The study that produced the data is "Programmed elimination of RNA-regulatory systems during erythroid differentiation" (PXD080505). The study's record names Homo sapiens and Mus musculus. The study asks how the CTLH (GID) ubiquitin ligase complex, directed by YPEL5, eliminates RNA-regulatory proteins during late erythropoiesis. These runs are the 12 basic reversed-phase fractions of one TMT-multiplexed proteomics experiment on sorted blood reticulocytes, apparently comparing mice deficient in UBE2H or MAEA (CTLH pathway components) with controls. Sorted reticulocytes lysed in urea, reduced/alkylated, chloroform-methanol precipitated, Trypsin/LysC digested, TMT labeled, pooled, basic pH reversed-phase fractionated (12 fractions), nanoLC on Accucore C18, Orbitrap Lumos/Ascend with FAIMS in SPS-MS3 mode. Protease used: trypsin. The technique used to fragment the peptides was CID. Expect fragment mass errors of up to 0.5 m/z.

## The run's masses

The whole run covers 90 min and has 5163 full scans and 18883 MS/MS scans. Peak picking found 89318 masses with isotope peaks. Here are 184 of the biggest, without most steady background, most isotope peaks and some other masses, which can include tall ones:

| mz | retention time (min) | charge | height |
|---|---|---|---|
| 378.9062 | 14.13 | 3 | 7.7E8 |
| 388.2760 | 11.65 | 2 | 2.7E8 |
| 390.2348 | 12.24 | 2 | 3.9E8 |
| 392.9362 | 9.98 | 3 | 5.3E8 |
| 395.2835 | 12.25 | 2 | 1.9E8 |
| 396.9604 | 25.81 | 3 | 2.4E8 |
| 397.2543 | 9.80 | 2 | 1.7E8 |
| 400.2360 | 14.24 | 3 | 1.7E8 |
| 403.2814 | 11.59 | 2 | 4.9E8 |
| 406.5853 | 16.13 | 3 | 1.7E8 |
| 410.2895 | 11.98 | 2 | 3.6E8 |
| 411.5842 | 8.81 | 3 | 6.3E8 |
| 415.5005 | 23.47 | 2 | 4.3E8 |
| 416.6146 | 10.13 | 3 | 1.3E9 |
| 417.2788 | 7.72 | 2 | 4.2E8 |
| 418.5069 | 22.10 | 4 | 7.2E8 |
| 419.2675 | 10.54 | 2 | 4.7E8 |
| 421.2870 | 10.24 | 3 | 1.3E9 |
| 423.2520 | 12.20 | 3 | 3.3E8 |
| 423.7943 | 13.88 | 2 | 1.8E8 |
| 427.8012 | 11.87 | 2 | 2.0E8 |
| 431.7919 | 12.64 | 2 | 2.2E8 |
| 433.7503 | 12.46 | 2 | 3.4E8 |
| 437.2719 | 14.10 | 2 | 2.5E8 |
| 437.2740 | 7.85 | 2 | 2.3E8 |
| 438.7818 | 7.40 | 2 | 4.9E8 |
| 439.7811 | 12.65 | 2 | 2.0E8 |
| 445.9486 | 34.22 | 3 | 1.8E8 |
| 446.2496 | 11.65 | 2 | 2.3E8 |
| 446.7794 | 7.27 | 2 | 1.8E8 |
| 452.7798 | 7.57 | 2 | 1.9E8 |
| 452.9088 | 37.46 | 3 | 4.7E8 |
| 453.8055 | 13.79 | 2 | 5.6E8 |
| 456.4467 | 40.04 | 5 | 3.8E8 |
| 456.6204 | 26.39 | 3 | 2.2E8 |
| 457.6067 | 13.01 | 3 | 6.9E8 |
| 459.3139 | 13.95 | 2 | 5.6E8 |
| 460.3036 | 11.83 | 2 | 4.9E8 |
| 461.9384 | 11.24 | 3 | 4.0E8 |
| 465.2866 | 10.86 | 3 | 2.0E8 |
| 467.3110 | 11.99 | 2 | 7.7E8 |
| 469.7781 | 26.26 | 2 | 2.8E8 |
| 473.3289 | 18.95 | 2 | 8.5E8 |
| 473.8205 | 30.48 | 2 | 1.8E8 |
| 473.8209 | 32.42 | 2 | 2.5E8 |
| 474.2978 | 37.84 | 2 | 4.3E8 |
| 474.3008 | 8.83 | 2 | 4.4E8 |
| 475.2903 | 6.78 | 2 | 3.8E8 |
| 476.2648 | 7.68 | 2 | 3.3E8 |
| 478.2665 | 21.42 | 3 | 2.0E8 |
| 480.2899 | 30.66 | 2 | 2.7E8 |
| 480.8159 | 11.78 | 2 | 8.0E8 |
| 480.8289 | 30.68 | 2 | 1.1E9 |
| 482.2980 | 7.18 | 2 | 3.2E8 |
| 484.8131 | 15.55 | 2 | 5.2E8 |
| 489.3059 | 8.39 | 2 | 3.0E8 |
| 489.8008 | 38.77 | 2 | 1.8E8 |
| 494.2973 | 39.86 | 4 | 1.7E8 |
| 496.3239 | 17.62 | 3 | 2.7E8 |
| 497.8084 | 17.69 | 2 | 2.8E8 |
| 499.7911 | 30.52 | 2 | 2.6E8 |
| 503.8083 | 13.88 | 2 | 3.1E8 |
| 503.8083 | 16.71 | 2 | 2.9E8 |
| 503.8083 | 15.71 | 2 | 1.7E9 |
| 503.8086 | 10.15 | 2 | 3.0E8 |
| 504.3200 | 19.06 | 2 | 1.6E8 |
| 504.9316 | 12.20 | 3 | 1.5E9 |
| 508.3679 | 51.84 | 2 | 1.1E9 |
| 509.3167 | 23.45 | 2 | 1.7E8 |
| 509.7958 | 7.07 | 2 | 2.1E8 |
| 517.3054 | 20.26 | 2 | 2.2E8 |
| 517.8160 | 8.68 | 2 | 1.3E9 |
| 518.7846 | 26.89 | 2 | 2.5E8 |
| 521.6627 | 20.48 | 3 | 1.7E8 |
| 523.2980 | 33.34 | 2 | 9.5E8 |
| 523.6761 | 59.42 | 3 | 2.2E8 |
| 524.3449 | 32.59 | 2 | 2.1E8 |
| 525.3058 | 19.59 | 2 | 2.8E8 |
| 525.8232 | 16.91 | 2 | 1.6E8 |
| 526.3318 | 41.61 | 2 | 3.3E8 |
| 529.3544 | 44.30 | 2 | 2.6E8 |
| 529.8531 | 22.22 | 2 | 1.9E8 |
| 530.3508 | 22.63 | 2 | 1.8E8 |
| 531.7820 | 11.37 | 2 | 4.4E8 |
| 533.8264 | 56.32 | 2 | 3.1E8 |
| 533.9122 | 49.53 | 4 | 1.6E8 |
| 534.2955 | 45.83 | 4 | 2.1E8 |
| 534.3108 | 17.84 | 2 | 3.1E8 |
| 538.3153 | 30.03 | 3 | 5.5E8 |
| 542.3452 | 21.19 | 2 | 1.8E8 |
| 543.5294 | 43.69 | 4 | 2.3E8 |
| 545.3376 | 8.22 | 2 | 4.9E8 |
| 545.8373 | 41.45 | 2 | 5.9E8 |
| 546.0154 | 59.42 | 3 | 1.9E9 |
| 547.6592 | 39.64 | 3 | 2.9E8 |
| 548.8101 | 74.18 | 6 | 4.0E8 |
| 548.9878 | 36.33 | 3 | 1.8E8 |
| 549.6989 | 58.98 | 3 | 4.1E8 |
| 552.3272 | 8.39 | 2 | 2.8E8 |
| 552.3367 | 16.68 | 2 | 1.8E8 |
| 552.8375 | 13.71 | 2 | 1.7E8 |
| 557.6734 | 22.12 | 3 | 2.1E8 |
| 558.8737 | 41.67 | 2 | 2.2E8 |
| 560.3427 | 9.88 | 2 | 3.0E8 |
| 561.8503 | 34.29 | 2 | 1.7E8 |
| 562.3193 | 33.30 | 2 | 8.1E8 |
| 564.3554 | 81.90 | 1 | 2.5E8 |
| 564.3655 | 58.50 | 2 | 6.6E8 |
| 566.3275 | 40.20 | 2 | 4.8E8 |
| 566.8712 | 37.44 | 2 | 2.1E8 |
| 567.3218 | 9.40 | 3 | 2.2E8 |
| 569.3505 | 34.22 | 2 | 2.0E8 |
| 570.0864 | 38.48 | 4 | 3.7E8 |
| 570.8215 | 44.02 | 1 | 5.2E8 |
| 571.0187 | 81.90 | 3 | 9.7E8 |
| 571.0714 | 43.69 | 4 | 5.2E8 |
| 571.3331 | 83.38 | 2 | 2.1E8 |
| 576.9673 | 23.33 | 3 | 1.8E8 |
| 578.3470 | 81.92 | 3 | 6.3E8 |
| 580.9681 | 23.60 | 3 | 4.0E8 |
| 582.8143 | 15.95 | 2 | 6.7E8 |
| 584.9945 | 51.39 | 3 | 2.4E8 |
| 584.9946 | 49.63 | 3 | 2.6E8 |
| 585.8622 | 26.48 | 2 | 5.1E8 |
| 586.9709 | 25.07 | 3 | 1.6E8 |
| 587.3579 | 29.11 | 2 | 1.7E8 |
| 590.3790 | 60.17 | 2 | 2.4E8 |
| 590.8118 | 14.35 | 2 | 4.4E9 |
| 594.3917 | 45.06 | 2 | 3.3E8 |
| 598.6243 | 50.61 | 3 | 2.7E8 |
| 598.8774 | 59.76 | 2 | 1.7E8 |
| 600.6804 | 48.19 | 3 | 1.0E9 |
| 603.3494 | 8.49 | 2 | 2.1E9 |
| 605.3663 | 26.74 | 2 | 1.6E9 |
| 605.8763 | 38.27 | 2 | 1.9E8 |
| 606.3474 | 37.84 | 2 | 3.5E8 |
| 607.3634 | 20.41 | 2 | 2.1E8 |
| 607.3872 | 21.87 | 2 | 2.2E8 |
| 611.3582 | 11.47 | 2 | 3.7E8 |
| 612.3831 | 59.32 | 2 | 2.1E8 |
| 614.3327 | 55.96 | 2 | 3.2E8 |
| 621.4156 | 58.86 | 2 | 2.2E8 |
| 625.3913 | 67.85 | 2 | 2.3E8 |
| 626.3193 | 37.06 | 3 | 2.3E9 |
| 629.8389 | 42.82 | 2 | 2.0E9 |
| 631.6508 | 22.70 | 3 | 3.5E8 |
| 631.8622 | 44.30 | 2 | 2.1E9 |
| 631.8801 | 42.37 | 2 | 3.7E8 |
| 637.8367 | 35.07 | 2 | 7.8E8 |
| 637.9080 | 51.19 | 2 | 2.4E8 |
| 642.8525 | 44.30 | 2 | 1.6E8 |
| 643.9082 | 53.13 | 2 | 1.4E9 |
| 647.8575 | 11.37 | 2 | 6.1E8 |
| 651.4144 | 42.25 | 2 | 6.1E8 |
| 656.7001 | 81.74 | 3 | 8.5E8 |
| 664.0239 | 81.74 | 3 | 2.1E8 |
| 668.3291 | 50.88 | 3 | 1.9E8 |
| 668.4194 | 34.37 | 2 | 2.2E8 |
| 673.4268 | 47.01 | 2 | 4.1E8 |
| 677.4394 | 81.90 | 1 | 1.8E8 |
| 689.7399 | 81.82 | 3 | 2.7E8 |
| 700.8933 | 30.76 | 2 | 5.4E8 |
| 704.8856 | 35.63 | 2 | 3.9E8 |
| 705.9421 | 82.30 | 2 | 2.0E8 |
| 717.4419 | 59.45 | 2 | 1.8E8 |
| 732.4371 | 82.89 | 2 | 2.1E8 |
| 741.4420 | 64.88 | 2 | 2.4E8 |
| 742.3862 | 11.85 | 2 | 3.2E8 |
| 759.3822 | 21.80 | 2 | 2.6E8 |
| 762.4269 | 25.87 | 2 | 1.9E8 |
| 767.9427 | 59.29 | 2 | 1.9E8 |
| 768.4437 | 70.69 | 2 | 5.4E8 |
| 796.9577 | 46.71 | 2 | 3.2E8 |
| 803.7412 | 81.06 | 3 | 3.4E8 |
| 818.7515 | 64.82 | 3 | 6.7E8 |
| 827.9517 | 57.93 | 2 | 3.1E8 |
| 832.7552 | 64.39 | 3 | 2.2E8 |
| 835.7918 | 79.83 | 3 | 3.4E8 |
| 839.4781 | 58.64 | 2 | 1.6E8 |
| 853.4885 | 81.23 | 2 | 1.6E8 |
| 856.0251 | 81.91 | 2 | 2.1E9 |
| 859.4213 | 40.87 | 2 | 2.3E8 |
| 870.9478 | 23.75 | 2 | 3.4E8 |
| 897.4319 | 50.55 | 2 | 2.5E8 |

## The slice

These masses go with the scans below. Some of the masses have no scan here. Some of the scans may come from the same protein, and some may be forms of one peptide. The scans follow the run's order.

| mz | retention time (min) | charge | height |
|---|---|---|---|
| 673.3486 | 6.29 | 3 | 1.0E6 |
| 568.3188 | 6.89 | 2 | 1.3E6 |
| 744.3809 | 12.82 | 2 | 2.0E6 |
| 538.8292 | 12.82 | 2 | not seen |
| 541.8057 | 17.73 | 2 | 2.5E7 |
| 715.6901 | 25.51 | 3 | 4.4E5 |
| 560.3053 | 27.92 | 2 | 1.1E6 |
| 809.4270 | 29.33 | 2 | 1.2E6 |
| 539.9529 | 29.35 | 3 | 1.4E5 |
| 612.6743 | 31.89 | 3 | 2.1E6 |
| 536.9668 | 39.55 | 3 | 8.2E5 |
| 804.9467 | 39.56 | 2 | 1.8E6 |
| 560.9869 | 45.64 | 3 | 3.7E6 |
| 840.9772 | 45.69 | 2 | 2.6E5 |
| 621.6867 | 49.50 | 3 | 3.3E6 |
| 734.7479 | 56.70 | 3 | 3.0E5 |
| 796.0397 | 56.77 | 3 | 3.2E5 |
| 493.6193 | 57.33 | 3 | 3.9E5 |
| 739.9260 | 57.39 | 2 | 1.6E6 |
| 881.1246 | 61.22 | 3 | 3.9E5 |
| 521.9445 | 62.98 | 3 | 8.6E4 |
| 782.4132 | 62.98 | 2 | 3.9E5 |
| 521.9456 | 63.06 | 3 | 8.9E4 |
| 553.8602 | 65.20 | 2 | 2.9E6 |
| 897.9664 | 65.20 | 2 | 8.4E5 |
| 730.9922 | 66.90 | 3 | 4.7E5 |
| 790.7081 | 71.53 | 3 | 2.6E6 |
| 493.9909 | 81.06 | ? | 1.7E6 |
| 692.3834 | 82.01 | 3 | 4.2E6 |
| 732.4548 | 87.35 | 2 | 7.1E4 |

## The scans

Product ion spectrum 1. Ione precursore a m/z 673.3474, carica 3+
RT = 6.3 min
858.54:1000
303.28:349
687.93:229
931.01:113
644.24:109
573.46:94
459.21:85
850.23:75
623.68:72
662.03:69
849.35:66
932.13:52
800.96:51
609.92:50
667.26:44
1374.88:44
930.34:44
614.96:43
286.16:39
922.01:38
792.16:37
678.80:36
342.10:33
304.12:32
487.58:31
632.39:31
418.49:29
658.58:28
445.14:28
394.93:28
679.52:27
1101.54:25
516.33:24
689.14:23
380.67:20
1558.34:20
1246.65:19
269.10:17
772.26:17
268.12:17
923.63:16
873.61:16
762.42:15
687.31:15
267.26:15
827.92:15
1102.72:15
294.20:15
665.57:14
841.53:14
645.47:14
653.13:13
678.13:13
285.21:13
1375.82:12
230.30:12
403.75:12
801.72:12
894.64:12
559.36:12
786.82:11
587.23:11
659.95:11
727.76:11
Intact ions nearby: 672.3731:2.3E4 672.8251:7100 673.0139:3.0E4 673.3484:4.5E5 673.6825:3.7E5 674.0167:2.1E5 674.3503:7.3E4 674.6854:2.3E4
Labelled peaks:
y2 +QR	303.28
y3 +D	418.49
y5 +PE	644.24
y10	1101.54
b3++ +[+229.1629]-K[+229.1629]SN	394.93
b4++ +E	459.21
b6++ +GG	516.33
b7++ +N	573.46
b9 +TQ	1374.88
b9++	687.93
b11++ +PE	800.96
b12++ +D	858.54
y2-NH3	286.16
b8-H2O++	614.96
b11-H2O++	792.16
y10 13C	1102.72
b9 13C	1375.82
Suggested sequence: [+229.1629]-K[+229.1629]SNEGGNTQPEDQR
Estimated confidence: 99%

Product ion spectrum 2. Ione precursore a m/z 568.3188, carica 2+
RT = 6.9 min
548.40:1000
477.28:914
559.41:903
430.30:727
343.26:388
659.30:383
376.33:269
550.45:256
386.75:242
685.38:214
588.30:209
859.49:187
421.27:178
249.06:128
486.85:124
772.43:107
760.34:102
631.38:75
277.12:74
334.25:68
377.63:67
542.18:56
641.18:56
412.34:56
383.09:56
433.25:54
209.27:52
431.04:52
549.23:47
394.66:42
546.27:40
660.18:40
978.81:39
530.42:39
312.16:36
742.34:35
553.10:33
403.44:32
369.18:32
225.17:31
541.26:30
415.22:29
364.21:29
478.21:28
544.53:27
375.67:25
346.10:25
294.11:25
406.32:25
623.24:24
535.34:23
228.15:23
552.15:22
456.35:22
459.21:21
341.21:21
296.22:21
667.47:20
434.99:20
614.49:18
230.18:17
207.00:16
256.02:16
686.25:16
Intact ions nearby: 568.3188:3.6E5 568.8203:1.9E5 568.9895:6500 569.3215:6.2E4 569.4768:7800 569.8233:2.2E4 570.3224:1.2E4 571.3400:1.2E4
Labelled peaks:
y1 +K[+229.1629]	376.33
y2 +T	477.28
y3 +A	548.40
y4 +H	685.38
y4++	343.26
y5 +S	772.43
y5++	386.75
y6 +S	859.49
y6++	430.30
y7++ +L	486.85
b2 +YL	277.12
b3 +S	364.21
b5 +SH	588.30
b6 +A	659.30
b7 +T	760.34
y2-H2O	459.21
y3-H2O	530.42
y4-H2O	667.47
y6-H2O++	421.27
b3-H2O	346.10
b4-H2O	433.25
b7-H2O	742.34
a2	249.06
prec-H2O++	559.41
y2 13C	478.21
y3 13C	549.23
b6 13C	660.18
y4 13C	686.25
Suggested sequence: YLSSHATK[+229.1629]
Estimated confidence: 99%

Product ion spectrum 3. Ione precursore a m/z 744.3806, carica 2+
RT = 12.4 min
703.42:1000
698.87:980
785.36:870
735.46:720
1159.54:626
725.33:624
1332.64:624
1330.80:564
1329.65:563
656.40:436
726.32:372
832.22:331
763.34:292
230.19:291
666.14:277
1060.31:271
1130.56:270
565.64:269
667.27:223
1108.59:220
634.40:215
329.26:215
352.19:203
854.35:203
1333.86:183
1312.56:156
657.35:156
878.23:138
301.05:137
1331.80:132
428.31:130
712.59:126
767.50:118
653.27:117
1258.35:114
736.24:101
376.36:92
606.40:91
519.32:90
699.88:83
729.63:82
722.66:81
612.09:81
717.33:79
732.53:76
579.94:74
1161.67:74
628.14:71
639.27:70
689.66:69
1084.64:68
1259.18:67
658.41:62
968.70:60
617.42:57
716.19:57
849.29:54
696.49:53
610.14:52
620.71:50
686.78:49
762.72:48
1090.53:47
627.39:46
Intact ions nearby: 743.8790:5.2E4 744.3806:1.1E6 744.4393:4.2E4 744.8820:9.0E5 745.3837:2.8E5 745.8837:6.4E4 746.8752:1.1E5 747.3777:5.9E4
Labelled peaks:
y1 +K[+229.1629]	376.36
y4 +NGS	634.40
y5 +E[+21.9819]	785.36
y8 +VC[+57.0215]D	1159.54
b1 +[+229.1629]-V	329.26
b2 +V	428.31
b4 +C[+57.0215]D	703.42
b5 +E[+21.9819]	854.35
y4-NH3	617.42
prec-H2O++	735.46
Suggested sequence: [+229.1629]-VVC[+57.0215]DENGSK[+229.1629] with a sodium ion in place of a proton (+21.982 Da); the site is not settled
Estimated confidence: 90%

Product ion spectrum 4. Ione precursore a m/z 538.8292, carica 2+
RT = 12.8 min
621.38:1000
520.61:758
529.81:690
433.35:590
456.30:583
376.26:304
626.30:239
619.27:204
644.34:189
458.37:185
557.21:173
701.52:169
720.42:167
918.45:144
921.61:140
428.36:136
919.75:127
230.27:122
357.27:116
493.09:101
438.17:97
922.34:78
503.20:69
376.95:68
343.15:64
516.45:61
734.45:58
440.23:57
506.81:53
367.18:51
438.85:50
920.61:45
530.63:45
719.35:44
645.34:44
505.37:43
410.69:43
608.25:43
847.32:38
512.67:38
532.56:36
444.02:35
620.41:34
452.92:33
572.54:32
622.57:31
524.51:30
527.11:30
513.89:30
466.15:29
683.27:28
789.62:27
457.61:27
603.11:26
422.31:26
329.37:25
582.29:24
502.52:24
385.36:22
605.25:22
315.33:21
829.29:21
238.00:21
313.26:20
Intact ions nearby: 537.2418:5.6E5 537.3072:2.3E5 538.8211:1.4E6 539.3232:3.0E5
Labelled peaks:
y1 +K[+229.1629]	376.26
y2 +G	433.35
y4 +TS	621.38
y5 +V	720.42
b4	357.27
b5 +V	456.30
b6 +T	557.21
b7 +S	644.34
b8 +G	701.52
b7-H2O	626.30
prec-H2O++	529.81
y4 13C	622.57
b7 13C	645.34
Suggested sequence: ATALVTSGK[+229.1629]
Estimated confidence: 99%

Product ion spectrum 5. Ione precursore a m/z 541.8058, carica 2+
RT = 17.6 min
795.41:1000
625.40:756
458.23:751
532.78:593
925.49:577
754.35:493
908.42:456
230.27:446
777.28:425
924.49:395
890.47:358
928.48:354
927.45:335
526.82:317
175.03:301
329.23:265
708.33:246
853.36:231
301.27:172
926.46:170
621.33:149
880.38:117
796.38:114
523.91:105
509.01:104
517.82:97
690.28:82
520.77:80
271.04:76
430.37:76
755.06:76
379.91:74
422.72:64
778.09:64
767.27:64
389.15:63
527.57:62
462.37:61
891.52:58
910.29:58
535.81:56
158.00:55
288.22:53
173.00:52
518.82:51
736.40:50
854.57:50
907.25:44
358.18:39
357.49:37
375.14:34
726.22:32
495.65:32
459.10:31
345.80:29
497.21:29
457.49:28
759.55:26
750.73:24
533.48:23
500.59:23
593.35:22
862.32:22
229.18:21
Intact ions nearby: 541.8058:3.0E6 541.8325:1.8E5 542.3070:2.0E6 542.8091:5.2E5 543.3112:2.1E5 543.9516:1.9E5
Labelled peaks:
y1 +R	175.03
y2 +I	288.22
y3 +S	375.14
y4 +S	462.37
y5 +Y	625.40
y6 +E	754.35
b1 +[+229.1629]-V	329.23
b2 +E	458.23
b3 +Y	621.33
b4 +S	708.33
b5 +S	795.41
b6 +I	908.42
y1-NH3	158.00
y3-NH3	358.18
y6-H2O	736.40
b4-H2O	690.28
b6-H2O	890.47
a1	301.27
a2	430.37
a3	593.35
prec-H2O++	532.78
b2 13C	459.10
b5 13C	796.38
b6-H2O 13C	891.52
Suggested sequence: [+229.1629]-VEYSSIR
Estimated confidence: 99%

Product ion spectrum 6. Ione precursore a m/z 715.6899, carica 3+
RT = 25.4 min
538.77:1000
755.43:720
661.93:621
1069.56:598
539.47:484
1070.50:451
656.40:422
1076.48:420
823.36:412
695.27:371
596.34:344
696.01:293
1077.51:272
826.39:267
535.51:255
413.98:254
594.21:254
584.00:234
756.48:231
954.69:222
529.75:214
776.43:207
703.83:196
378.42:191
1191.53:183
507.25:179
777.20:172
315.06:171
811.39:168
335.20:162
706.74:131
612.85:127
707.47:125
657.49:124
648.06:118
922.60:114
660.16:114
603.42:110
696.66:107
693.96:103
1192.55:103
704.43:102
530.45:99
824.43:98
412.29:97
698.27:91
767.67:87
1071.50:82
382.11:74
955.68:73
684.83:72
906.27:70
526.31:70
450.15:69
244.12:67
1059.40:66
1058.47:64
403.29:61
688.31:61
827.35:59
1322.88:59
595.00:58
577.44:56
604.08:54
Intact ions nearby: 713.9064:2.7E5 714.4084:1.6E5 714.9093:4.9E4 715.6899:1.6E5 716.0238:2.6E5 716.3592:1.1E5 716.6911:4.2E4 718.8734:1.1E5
Labelled peaks:
y2 +C[+57.0215]R	335.20
y3 +D	450.15
y4 +G	507.25
y5 +S	594.21
y6 +T	695.27
y7 +Q	823.36
y7++	412.29
y10 +PGV	1076.48
y10++	538.77
y11 +D	1191.53
y11++	596.34
y12++ +Q	660.16
y13++ +A	696.01
b5	656.40
b6 +V	755.43
b6++	378.42
b7 +A	826.39
b7++	413.98
b8 +Q	954.69
b9 +D	1069.56
b9++	535.51
b10++ +P	584.00
b12 +GV	1322.88
b12++	661.93
b14++ +QT	776.43
b17++ +SGD	906.27
y10-H2O	1058.47
y10-NH3	1059.40
y10-H2O++	529.75
b9-H2O++	526.31
b11-H2O++	603.42
b5 13C	657.49
b6 13C	756.48
y7 13C	824.43
b7 13C	827.35
b8 13C	955.68
b9 13C	1070.50
y10 13C	1077.51
y11 13C	1192.55
Suggested sequence: [+229.1629]-LGNAAVAQDPGVQTSGDC[+57.0215]R
Estimated confidence: 99%

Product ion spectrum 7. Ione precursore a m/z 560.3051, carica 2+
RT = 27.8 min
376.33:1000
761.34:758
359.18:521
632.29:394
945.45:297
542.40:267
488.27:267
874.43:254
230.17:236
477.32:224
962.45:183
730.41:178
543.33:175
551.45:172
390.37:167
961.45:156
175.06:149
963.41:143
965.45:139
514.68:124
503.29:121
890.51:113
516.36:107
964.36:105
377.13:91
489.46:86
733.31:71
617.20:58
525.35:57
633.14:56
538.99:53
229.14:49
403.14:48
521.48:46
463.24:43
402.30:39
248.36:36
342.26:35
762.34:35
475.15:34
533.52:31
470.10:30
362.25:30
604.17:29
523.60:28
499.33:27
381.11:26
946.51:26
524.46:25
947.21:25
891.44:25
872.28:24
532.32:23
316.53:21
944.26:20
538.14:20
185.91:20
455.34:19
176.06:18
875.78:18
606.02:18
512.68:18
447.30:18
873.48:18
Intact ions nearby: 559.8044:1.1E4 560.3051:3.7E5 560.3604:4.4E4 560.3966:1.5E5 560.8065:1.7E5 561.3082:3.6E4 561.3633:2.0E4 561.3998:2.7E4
Labelled peaks:
y1 +R	175.06
y3 +LA	359.18
y4 +E	488.27
y6 +LE	730.41
b1 +[+229.1629]-C[+57.0215]	390.37
b2 +L	503.29
b3 +E	632.29
b4 +E	761.34
b5 +L	874.43
b6 +A	945.45
y2-NH3	229.14
y3-NH3	342.26
a1	362.25
a4	733.31
prec-H2O++	551.45
y4 13C	489.46
b3 13C	633.14
b4 13C	762.34
b6 13C	946.51
Suggested sequence: [+229.1629]-C[+57.0215]LEELAR
Estimated confidence: 99%

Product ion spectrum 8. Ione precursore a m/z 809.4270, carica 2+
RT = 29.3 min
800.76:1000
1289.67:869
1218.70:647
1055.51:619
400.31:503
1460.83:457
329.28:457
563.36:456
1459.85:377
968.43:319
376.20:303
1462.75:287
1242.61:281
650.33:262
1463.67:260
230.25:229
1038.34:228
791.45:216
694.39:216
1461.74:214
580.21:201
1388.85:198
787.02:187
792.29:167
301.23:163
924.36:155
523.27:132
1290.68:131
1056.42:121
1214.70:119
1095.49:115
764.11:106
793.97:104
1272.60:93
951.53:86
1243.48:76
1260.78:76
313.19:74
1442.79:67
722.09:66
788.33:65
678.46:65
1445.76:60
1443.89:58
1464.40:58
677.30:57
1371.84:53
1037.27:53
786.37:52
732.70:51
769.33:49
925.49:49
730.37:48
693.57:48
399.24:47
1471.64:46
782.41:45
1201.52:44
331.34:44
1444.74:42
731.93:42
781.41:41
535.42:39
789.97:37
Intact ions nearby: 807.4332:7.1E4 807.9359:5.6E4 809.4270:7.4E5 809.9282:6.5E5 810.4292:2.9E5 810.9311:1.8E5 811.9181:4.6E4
Labelled peaks:
y1 +K[+229.1629]	376.20
y2 +F	523.27
y3 +G	580.21
y4 +N	694.39
y6 +C[+57.0215]N	968.43
y7 +S	1055.51
y8 +Y	1218.70
y9 +A	1289.67
b1 +[+229.1629]-V	329.28
b2 +A	400.31
b3 +Y	563.36
b4 +S	650.33
b6 +C[+57.0215]N	924.36
b7 +N	1038.34
b8 +G	1095.49
b9 +F	1242.61
y4-NH3	677.30
y5-NH3	791.45
y6-NH3	951.53
y8-NH3	1201.52
y9-NH3	1272.60
a1	301.23
a3	535.42
a5	782.41
prec-H2O++	800.76
b6 13C	925.49
y7 13C	1056.42
b9 13C	1243.48
y9 13C	1290.68
Suggested sequence: [+229.1629]-VAYSC[+57.0215]NNGFK[+229.1629]
Estimated confidence: 99%

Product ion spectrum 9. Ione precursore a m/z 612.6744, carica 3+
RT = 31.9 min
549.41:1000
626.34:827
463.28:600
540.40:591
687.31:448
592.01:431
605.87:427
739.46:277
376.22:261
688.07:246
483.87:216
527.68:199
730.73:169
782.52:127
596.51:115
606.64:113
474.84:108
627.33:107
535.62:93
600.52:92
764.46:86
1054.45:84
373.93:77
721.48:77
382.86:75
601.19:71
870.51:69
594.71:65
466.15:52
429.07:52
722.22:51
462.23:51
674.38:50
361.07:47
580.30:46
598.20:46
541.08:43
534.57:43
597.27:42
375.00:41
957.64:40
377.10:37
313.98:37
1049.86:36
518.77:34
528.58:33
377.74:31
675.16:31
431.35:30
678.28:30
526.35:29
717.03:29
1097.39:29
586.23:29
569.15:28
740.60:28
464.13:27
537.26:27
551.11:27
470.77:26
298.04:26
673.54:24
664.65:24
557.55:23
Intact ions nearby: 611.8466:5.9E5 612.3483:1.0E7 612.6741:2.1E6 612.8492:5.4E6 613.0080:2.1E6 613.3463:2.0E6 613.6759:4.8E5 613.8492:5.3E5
Labelled peaks:
y1 +K[+229.1629]	376.22
y2 +S	463.28
y3 +Y	626.34
y4 +I	739.46
y5 +M	870.51
y6 +S	957.64
y7 +P	1054.45
y7++	527.68
b4	580.30
b6 +TT	782.52
b8++ +PS	483.87
b9++ +M	549.41
b10++ +I	605.87
b11++ +Y	687.31
b12++ +S	730.73
y4-H2O	721.48
b6-H2O	764.46
b8-H2O++	474.84
b9-H2O++	540.40
y1 13C	377.10
y2 13C	464.13
y3 13C	627.33
y4 13C	740.60
Suggested sequence: [+229.1629]-VHGGTTPSMIYSK[+229.1629]
Estimated confidence: 99%

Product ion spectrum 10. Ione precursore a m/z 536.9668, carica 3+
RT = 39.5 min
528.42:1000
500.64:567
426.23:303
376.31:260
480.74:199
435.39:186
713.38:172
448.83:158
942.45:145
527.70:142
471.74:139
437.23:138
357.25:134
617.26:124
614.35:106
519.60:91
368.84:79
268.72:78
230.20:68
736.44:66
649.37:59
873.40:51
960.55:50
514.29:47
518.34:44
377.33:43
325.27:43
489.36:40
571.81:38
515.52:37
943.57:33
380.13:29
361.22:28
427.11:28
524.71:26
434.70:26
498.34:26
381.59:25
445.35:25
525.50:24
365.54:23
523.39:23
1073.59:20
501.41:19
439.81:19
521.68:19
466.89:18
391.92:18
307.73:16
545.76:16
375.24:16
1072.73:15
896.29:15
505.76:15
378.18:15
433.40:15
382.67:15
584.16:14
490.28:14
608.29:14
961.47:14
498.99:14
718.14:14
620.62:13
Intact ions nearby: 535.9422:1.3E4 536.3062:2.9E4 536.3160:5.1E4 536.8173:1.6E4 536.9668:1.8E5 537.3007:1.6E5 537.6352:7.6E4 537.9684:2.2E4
Labelled peaks:
y1 +K[+229.1629]	376.31
y2++ +C[+57.0215]	268.72
y3 +L	649.37
y3++	325.27
y4 +S	736.44
y4++	368.84
y5++ +C[+57.0215]	448.83
y6++ +V	498.34
b4	614.35
b5 +V	713.38
b5++	357.25
b6 +C[+57.0215]	873.40
b6++	437.23
b7 +S	960.55
b7++	480.74
b8 +L	1073.59
b9++ +C[+57.0215]	617.26
y2-H2O	518.34
y6-H2O++	489.36
b7-H2O	942.45
b7-H2O++	471.74
b8-H2O++	528.42
y1 13C	377.33
b7-H2O 13C	943.57
b7 13C	961.47
Suggested sequence: [+229.1629]-SPTVVC[+57.0215]SLC[+57.0215]K[+229.1629]
Estimated confidence: 99%

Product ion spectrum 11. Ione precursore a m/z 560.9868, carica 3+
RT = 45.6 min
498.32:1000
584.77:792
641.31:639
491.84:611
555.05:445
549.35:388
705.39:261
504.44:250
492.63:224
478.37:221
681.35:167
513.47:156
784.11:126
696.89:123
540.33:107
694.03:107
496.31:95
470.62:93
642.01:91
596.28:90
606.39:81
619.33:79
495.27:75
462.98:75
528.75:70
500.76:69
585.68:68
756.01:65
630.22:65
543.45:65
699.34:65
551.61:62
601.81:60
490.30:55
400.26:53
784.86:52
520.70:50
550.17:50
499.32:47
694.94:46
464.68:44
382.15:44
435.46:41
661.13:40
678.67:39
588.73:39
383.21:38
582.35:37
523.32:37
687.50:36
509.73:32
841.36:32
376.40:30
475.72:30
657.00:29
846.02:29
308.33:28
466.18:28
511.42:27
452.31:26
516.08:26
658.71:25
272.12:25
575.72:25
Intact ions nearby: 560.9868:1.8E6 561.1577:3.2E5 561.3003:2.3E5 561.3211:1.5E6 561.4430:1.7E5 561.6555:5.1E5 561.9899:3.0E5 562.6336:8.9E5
Labelled peaks:
y1 +K[+229.1629]	376.40
y2 +N	490.30
y6++	491.84
y7++ +D	549.35
y8++ +A	584.77
y9++ +L	641.31
y10++ +Q	705.39
y11+++ +T	504.44
b4	400.26
b5 +L	513.47
b11++	596.28
b5-NH3	496.31
prec-H2O+++	555.05
Suggested sequence: LGTQLADLHLENK[+229.1629]
Estimated confidence: 99%

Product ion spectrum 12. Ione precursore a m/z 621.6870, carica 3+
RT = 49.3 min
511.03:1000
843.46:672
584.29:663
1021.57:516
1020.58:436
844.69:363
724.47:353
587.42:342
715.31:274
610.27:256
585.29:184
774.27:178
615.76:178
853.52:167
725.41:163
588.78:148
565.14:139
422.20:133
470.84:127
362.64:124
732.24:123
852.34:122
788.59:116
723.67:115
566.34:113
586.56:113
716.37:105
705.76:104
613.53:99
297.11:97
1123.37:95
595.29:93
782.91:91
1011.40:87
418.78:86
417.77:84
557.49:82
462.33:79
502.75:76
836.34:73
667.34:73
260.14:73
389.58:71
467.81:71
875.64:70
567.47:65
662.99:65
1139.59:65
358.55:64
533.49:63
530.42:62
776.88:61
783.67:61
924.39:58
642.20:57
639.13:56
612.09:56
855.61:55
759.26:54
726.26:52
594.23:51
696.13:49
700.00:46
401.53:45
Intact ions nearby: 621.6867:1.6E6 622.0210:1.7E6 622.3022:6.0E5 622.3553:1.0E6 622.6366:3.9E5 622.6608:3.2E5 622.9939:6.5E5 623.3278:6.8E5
Labelled peaks:
y4	530.42
y5 +G	587.42
y6 +H	724.47
y6++	362.64
y7 +Q	852.34
y8++ +A	462.33
y9 +P	1020.58
y9++	511.03
b3 +[+229.1629]-LLQ	584.29
b4 +M	715.31
b5 +Q	843.46
b7 +PA	1011.40
b8 +Q	1139.59
b9++ +H	639.13
b10++ +G	667.34
b11++ +E	732.24
b12++ +I	788.59
y7-H2O++	417.77
prec-H2O+++	615.76
b3 13C	585.29
b4 13C	716.37
y6 13C	725.41
Suggested sequence: [+229.1629]-LLQMQPAQHGEIIR
Estimated confidence: 99%

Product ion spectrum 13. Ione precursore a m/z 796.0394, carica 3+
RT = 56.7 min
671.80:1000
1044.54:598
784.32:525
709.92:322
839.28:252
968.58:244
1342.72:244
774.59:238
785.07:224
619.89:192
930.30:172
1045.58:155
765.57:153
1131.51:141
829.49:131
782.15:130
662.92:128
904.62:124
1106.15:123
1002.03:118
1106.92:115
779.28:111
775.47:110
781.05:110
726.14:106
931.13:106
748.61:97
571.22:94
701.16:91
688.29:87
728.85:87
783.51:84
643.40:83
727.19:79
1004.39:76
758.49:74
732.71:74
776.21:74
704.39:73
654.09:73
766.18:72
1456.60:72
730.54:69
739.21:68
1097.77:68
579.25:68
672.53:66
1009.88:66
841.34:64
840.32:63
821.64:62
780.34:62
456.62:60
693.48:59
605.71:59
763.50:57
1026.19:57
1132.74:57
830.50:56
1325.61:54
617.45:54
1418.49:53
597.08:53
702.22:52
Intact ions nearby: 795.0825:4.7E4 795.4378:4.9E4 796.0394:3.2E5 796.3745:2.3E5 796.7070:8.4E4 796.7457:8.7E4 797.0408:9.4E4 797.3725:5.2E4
Labelled peaks:
y4	579.25
y5 +M[+15.9949]	726.14
y6 +I	839.28
y7 +E	968.58
y8 +Y	1131.51
y10 +PN	1342.72
y10++	671.80
y11 +N	1456.60
y11++	728.85
y12++ +T	779.28
b4	643.40
b5 +D	758.49
b6 +A	829.49
b7 +T	930.30
b8 +N	1044.54
b9++ +P	571.22
b11 +NY	1418.49
b11++	709.92
b12++ +E	774.59
b14++ +IM[+15.9949]	904.62
y10-NH3	1325.61
y10-H2O++	662.92
b12-H2O++	765.57
b6 13C	830.50
y6 13C	840.32
b7 13C	931.13
b8 13C	1045.58
Suggested sequence: [+229.1629]-AQDVDATNPNYEIM[+15.9949]C[+57.0215]MIR
Estimated confidence: 95%

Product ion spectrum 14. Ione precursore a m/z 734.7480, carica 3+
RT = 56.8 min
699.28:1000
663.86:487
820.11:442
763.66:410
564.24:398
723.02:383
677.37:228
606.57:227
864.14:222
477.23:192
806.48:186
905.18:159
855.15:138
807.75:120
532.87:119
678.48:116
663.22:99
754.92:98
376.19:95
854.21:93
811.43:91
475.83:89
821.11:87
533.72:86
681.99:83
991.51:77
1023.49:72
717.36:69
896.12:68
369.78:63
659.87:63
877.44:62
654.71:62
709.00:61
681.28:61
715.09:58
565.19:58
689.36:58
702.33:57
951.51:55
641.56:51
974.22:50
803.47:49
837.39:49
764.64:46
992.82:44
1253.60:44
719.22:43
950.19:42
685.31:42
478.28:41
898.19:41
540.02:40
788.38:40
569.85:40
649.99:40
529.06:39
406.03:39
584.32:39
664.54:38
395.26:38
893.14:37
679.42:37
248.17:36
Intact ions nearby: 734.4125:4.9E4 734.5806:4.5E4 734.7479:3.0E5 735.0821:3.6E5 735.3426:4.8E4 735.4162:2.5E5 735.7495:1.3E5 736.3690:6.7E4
Labelled peaks:
y1 +K[+229.1629]	376.19
y2 +T	477.23
y3 +S	564.24
y4 +L	677.37
y5 +E	806.48
y6 +A	877.44
y7 +N	991.51
y8++ +F	569.85
b4	681.28
b5++ +G	369.78
b6 +V	837.39
b7++ +L	475.83
b8++ +N	532.87
b9++ +F	606.57
b10++ +N	663.86
b11++ +A	699.28
b12++ +E	763.66
b13++ +L	820.11
y5-H2O	788.38
b15-H2O++	905.18
b13-NH3++ or b13-H2O++	811.43
y2 13C	478.28
y3 13C	565.19
y4 13C	678.48
Suggested sequence: [+229.1629]-VQSHGVLNFNAELSTK[+229.1629]
Estimated confidence: 99%

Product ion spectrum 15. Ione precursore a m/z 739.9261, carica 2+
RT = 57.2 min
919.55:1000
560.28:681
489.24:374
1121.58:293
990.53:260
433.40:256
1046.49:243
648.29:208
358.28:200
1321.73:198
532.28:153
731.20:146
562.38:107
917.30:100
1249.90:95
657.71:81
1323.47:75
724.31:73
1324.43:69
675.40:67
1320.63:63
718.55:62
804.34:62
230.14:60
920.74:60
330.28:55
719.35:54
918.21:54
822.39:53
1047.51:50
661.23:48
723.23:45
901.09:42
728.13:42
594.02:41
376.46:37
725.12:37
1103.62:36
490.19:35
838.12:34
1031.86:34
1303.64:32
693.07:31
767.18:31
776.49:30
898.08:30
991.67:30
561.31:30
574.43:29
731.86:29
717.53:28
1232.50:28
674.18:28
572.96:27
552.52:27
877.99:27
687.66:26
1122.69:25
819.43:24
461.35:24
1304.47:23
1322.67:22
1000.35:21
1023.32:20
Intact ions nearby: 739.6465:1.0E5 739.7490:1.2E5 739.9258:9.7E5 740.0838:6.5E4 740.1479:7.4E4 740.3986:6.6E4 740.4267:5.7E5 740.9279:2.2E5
Labelled peaks:
y2 +GK[+229.1629]	433.40
y3 +E	562.38
y4 +L	675.40
y5 +F	822.39
y6 +P	919.55
y7 +A	990.53
y8 +M	1121.58
b2 +[+229.1629]-QM	489.24
b3 +A	560.28
b5 +PF	804.34
b6 +L	917.30
b7 +E	1046.49
a1	330.28
a2	461.35
a3	532.28
b1 or y1-H2O	358.28
prec-H2O++	731.20
b2 13C	490.19
b6 13C	918.21
y6 13C	920.74
y7 13C	991.67
b7 13C	1047.51
y8 13C	1122.69
Suggested sequence: [+229.1629]-QMAPFLEGK[+229.1629]
Estimated confidence: 99%

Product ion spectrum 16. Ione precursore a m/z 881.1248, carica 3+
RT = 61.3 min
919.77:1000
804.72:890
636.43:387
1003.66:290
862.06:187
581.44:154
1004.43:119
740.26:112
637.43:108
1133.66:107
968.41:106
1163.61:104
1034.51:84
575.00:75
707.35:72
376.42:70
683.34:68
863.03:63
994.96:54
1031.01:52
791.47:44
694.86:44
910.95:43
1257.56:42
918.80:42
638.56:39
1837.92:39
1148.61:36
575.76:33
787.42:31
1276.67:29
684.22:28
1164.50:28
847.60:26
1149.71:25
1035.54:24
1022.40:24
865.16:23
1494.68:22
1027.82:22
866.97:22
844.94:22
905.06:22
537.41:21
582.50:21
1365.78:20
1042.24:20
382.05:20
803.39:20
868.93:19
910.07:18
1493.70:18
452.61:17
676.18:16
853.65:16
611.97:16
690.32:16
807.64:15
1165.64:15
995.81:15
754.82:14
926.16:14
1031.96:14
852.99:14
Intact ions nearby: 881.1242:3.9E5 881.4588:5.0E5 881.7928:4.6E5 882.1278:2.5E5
Labelled peaks:
y1 +K[+229.1629]	376.42
y3 +PY	636.43
y4 +A	707.35
y7 +DDP	1034.51
y8 +E	1163.61
y9 +I	1276.67
y11 +GC[+57.0215]	1493.70
y16++	1031.01
b3 +[+229.1629]-TLH	581.44
b5 +PL	791.47
b8 +LED	1148.61
b8++	575.00
b10 +GC[+57.0215]	1365.78
b10++	683.34
b11++ +I	740.26
b13++ +ED	862.06
b14 +D	1837.92
b15++ +P	968.41
b16++ +A	1003.66
b18++ +PY	1133.66
y5-NH3	787.42
b14++ or y6	919.77
y3 13C	637.43
y7 13C	1035.54
b8 13C	1149.71
y8 13C	1164.50
Suggested sequence: [+229.1629]-TLHPLLEDGC[+57.0215]IEDDPAPYK[+229.1629]
Estimated confidence: 99%

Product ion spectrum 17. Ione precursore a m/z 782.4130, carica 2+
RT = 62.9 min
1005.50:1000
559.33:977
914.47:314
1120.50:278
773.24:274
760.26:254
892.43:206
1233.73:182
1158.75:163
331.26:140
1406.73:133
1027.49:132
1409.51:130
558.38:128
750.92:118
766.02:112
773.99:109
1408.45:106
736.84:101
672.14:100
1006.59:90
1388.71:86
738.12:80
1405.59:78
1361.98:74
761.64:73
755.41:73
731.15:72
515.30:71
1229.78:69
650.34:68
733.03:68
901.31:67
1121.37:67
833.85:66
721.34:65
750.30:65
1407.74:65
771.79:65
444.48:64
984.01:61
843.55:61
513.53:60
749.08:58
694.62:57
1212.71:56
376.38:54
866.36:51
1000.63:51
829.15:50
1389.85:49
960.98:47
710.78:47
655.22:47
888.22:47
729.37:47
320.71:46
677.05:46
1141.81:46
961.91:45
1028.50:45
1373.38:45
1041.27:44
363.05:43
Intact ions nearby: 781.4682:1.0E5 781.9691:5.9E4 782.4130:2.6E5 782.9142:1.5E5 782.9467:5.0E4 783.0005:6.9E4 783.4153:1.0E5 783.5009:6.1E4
Labelled peaks:
y5	650.34
y6 +A	721.34
y8 +GN	892.43
y9 +I	1005.50
y10 +D	1120.50
y11 +L	1233.73
b1 +[+229.1629]-T	331.26
b3 +LD	559.33
b5 +IG	729.37
b6 +N	843.55
b7 +A	914.47
b8 +L	1027.49
b9 +M	1158.75
b10 +A	1229.78
b10-NH3	1212.71
prec-H2O++	773.24
y9 13C	1006.59
b8 13C	1028.50
y10 13C	1121.37
Suggested sequence: [+229.1629]-TLDIGNALMAC[+57.0215]R
Estimated confidence: 99%

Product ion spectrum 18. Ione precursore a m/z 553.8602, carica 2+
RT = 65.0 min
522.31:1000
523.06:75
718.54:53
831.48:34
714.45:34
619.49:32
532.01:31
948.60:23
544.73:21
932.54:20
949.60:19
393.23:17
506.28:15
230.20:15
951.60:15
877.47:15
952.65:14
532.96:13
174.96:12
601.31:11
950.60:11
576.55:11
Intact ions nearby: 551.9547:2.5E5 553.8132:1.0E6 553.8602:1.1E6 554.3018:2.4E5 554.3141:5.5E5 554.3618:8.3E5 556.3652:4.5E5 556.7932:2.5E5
Labelled peaks:
y6	714.45
b1 +[+229.1629]-Y	393.23
b2 +L	506.28
b3 +L	619.49
b4 +V	718.54
b5 +L	831.48
b6 +T	932.54
prec-H2O++	544.73
Suggested sequence: [+229.1629]-YLLVLTR
Estimated confidence: 90%

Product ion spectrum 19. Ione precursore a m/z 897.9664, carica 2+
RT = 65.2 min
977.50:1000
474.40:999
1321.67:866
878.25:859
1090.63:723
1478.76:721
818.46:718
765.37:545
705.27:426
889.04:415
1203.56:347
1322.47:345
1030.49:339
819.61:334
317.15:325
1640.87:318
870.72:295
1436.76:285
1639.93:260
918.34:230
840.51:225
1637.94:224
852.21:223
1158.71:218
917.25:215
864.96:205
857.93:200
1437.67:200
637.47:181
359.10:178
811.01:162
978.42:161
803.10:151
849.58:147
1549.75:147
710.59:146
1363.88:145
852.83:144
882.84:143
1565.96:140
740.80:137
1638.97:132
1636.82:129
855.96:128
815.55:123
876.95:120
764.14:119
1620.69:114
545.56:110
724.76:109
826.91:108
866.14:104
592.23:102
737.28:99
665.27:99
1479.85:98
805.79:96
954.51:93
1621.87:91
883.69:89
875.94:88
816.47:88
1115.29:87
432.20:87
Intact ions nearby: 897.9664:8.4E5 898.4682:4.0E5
Labelled peaks:
y3 +AAR	317.15
y4 +D	432.20
y5 +C[+57.0215]	592.23
y6 +L	705.27
y7 +I	818.46
y8 +V	917.25
y9 +L	1030.49
y10 +Q	1158.71
y11 +Y	1321.67
y12 +D	1436.76
b1 +[+229.1629]-E	359.10
b2 +D	474.40
b3 +Y	637.47
b4 +Q	765.37
b5 +L	878.25
b6 +V	977.50
b7 +I	1090.63
b8 +L	1203.56
b9 +C[+57.0215]	1363.88
b10 +D	1478.76
b11 +A	1549.75
b12 +A	1620.69
a4	737.28
prec-H2O++	889.04
y7 13C	819.61
b6 13C	978.42
y11 13C	1322.47
y12 13C	1437.67
b10 13C	1479.85
b12 13C	1621.87
Suggested sequence: [+229.1629]-EDYQLVILC[+57.0215]DAAR
Estimated confidence: 99%

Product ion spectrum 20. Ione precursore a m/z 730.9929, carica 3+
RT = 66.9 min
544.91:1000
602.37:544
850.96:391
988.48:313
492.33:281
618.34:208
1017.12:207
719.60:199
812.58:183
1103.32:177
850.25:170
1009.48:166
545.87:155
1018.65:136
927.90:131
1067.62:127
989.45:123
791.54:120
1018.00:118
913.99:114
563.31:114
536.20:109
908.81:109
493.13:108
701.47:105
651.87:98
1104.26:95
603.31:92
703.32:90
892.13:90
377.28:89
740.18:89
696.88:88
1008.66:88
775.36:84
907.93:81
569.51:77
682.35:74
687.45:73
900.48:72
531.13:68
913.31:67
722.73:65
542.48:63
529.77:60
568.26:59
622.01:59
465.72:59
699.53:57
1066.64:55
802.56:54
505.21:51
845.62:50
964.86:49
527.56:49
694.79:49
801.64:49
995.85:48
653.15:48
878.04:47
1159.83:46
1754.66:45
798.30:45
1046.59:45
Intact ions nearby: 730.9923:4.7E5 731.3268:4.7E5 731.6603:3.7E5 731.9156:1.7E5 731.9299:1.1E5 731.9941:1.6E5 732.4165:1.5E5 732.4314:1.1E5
Labelled peaks:
y4	568.26
y9	1066.64
y10++ +D[+21.9819]	602.37
y14++	850.25
y15++ +D	907.93
b1 +[+229.1629]-F	377.28
b2 +D	492.33
b6	988.48
b7++ +D[+21.9819]	563.31
b12++	812.58
b13 +M	1754.66
b13++	878.04
b2 13C	493.13
b6 13C	989.45
Suggested sequence: [+229.1629]-FDYAFDDSAPNEMVYR and a sodium ion in place of a proton (+21.982 Da), position not fixed by the fragments
Estimated confidence: 90%

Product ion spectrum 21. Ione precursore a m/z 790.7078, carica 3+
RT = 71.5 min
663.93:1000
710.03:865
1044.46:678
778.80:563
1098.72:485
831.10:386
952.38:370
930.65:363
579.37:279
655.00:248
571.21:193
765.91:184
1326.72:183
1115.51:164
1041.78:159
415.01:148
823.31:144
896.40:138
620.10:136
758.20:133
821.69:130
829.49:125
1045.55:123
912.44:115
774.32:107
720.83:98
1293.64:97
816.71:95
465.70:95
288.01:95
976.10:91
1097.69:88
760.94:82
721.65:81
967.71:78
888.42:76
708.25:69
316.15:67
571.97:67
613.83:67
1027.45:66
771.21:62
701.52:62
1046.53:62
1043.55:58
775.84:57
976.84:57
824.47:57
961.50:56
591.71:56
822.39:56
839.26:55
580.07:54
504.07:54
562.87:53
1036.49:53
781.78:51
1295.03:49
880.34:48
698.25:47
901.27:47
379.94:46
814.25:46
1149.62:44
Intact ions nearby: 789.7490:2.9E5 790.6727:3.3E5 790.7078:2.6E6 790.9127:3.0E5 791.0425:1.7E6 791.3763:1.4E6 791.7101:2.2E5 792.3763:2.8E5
Against scan 13, the neutral mass is about 15.99 Da lighter. The peaks in common include scan 13's b5, b6, b7, b8, b9++, b11++, b12++ and y4. Moved by the same mass, divided by the ion's charge: that scan's b14++ to 896.40, y6 to 823.31, y7 to 952.38, y8 to 1115.51, y10 to 1326.72.
Labelled peaks:
y2 +IR	288.01
y4 +C[+57.0215]M	579.37
y6 +IM	823.31
y7 +E	952.38
y8 +Y	1115.51
y10 +PN	1326.72
y10++	663.93
y11++ +N	720.83
y12++ +T	771.21
b5	758.20
b6 +A	829.49
b7 +T	930.65
b7++	465.70
b8 +N	1044.46
b9++ +P	571.21
b11++ +NY	710.03
b12++ +E	774.32
b13++ +I	831.10
b14++ +M	896.40
b16++ +C[+57.0215]M	1041.78
b17++ +I	1098.72
y10-H2O++	655.00
b7-H2O	912.44
b8-NH3	1027.45
y6 13C	824.47
b8 13C	1045.55
Suggested sequence: [+229.1629]-AQDVDATNPNYEIMC[+57.0215]MIR
Estimated confidence: 99%

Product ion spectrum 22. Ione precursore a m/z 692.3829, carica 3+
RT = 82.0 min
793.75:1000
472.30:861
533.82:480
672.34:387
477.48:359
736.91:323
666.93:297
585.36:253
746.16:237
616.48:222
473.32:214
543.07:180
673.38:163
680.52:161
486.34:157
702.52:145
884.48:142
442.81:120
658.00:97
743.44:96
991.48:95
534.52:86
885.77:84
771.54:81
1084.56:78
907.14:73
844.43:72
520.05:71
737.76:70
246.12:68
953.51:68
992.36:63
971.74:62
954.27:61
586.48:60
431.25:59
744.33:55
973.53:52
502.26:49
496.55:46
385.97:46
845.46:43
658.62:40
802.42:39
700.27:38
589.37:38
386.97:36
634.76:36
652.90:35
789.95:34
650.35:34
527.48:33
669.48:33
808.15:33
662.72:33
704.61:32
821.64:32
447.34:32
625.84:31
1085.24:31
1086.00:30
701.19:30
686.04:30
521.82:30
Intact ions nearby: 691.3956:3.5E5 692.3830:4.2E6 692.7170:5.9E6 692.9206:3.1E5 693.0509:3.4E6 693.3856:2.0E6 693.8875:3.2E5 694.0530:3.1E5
Labelled peaks:
y2 +AR	246.12
y4 +PE	472.30
y5 +L	585.36
y6 +S	672.34
y7 +A	743.44
y8 +T	844.43
y9 +F	991.48
y12++ +LSI	652.90
b5	771.54
b6 +L	884.48
b6++	442.81
b7++ +S	486.34
b8 +I	1084.56
b8++	543.07
b9++ +F	616.48
b10++ +T	666.93
b11++ +A	702.52
b12++ +S	746.16
b13++ +L	802.42
y9-H2O	973.53
b7-H2O	953.51
b8-H2O++	533.82
b10-H2O++	658.00
b12-H2O++	736.91
b13-H2O++	793.75
a2	431.25
y4 13C	473.32
y5 13C	586.48
y6 13C	673.38
y7 13C	744.33
y8 13C	845.46
y9 13C	992.36
Suggested sequence: [+229.1629]-DNIQALSIFTASLPEAR
Estimated confidence: 99%

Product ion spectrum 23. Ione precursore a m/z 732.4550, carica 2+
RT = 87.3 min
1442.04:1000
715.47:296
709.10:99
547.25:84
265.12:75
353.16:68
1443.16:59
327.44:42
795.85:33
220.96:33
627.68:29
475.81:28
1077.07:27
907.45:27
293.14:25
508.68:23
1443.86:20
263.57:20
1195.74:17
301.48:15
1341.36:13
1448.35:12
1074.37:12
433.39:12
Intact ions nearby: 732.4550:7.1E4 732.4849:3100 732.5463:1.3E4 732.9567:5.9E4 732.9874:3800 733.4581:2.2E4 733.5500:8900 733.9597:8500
Labelled peaks: no ion series assigned
Suggested sequence: unknown

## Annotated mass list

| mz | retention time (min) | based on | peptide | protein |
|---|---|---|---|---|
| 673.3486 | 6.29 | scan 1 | [+229.1629]-K[+229.1629]SNEGGNTQPEDQR | Rnf213 |
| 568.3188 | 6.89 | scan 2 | YLSSHATK[+229.1629] | Fn3krp |
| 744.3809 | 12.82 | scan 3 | [+229.1629]-VVC[+57.0215]DENGSK[+229.1629] + a sodium ion in place of a proton (+21.982 Da) (site open) | Pabpc1 (or a close relative) |
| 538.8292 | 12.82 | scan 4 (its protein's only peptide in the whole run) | ATALVTSGK[+229.1629] | Ubap2 (rests on one peptide) |
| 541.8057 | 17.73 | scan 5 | [+229.1629]-VEYSSIR | Rnf213 |
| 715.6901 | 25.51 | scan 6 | [+229.1629]-LGNAAVAQDPGVQTSGDC[+57.0215]R | Tut7 |
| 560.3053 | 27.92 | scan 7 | [+229.1629]-C[+57.0215]LEELAR | Rnf213 |
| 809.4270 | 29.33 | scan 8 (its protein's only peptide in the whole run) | [+229.1629]-VAYSC[+57.0215]NNGFK[+229.1629] | Cd55 (or a close relative) (rests on one peptide) |
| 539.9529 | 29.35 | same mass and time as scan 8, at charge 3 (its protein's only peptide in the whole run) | [+229.1629]-VAYSC[+57.0215]NNGFK[+229.1629] | Cd55 (or a close relative) (rests on one peptide) |
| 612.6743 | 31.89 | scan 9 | [+229.1629]-VHGGTTPSMIYSK[+229.1629] | Rnf213 |
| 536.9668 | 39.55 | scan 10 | [+229.1629]-SPTVVC[+57.0215]SLC[+57.0215]K[+229.1629] | Tut7 |
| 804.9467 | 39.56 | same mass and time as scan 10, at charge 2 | [+229.1629]-SPTVVC[+57.0215]SLC[+57.0215]K[+229.1629] | Tut7 |
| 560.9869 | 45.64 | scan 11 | LGTQLADLHLENK[+229.1629] | Fn3krp |
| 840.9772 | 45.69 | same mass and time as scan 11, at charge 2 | LGTQLADLHLENK[+229.1629] | Fn3krp |
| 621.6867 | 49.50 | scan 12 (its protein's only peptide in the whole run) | [+229.1629]-LLQMQPAQHGEIIR | Ap3b1 (rests on one peptide) |
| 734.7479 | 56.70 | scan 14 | [+229.1629]-VQSHGVLNFNAELSTK[+229.1629] | Rnf213 |
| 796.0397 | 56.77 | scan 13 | [+229.1629]-AQDVDATNPNYEIM[+15.9949]C[+57.0215]MIR | Kif2a |
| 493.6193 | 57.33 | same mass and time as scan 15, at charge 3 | [+229.1629]-QMAPFLEGK[+229.1629] | Rnf213 |
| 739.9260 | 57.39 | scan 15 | [+229.1629]-QMAPFLEGK[+229.1629] | Rnf213 |
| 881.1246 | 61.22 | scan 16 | [+229.1629]-TLHPLLEDGC[+57.0215]IEDDPAPYK[+229.1629] | Rnf213 |
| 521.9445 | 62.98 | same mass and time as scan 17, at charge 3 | [+229.1629]-TLDIGNALMAC[+57.0215]R | Rnf213 |
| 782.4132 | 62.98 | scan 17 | [+229.1629]-TLDIGNALMAC[+57.0215]R | Rnf213 |
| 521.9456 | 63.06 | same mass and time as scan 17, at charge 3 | [+229.1629]-TLDIGNALMAC[+57.0215]R | Rnf213 |
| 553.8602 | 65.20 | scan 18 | [+229.1629]-YLLVLTR | Rnf213 |
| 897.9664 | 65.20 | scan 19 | [+229.1629]-EDYQLVILC[+57.0215]DAAR | Rnf213 |
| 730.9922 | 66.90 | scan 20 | [+229.1629]-FDYAFDDSAPNEMVYR + a sodium ion in place of a proton (+21.982 Da) (site open) | Kif2a |
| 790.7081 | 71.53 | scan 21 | [+229.1629]-AQDVDATNPNYEIMC[+57.0215]MIR | Kif2a |
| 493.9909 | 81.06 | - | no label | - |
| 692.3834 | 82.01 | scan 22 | [+229.1629]-DNIQALSIFTASLPEAR | Rnf213 |
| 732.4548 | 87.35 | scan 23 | no label | - |

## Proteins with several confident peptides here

- Scans 1, 5, 7, 9, 14, 15, 16, 17, 18, 19 and 22: 11 peptides of E3 ubiquitin-protein ligase RNF213 (Rnf213, E9Q555). These scans cover residues 297-310, 569-577, 1380-1386, 1884-1896, 2412-2424, 2820-2838, 2952-2968, 3001-3007, 4296-4307, 4599-4614 and 4747-4753 of its 5148 residues.
- Scans 2 and 11: 2 peptides of Ketosamine-3-kinase (Fn3krp, Q8K274). These scans cover residues 95-115 of its 309 residues.
- Scans 6 and 10: 2 peptides of Terminal uridylyltransferase 7 (Tut7, Q5BLK4). These scans cover residues 672-690 and 956-965 of its 1491 residues.
- Scans 13, 20 and 21: 2 peptides of Kinesin-like protein KIF2A (Kif2a, P28740). These scans cover residues 184-201 and 275-290 of its 705 residues.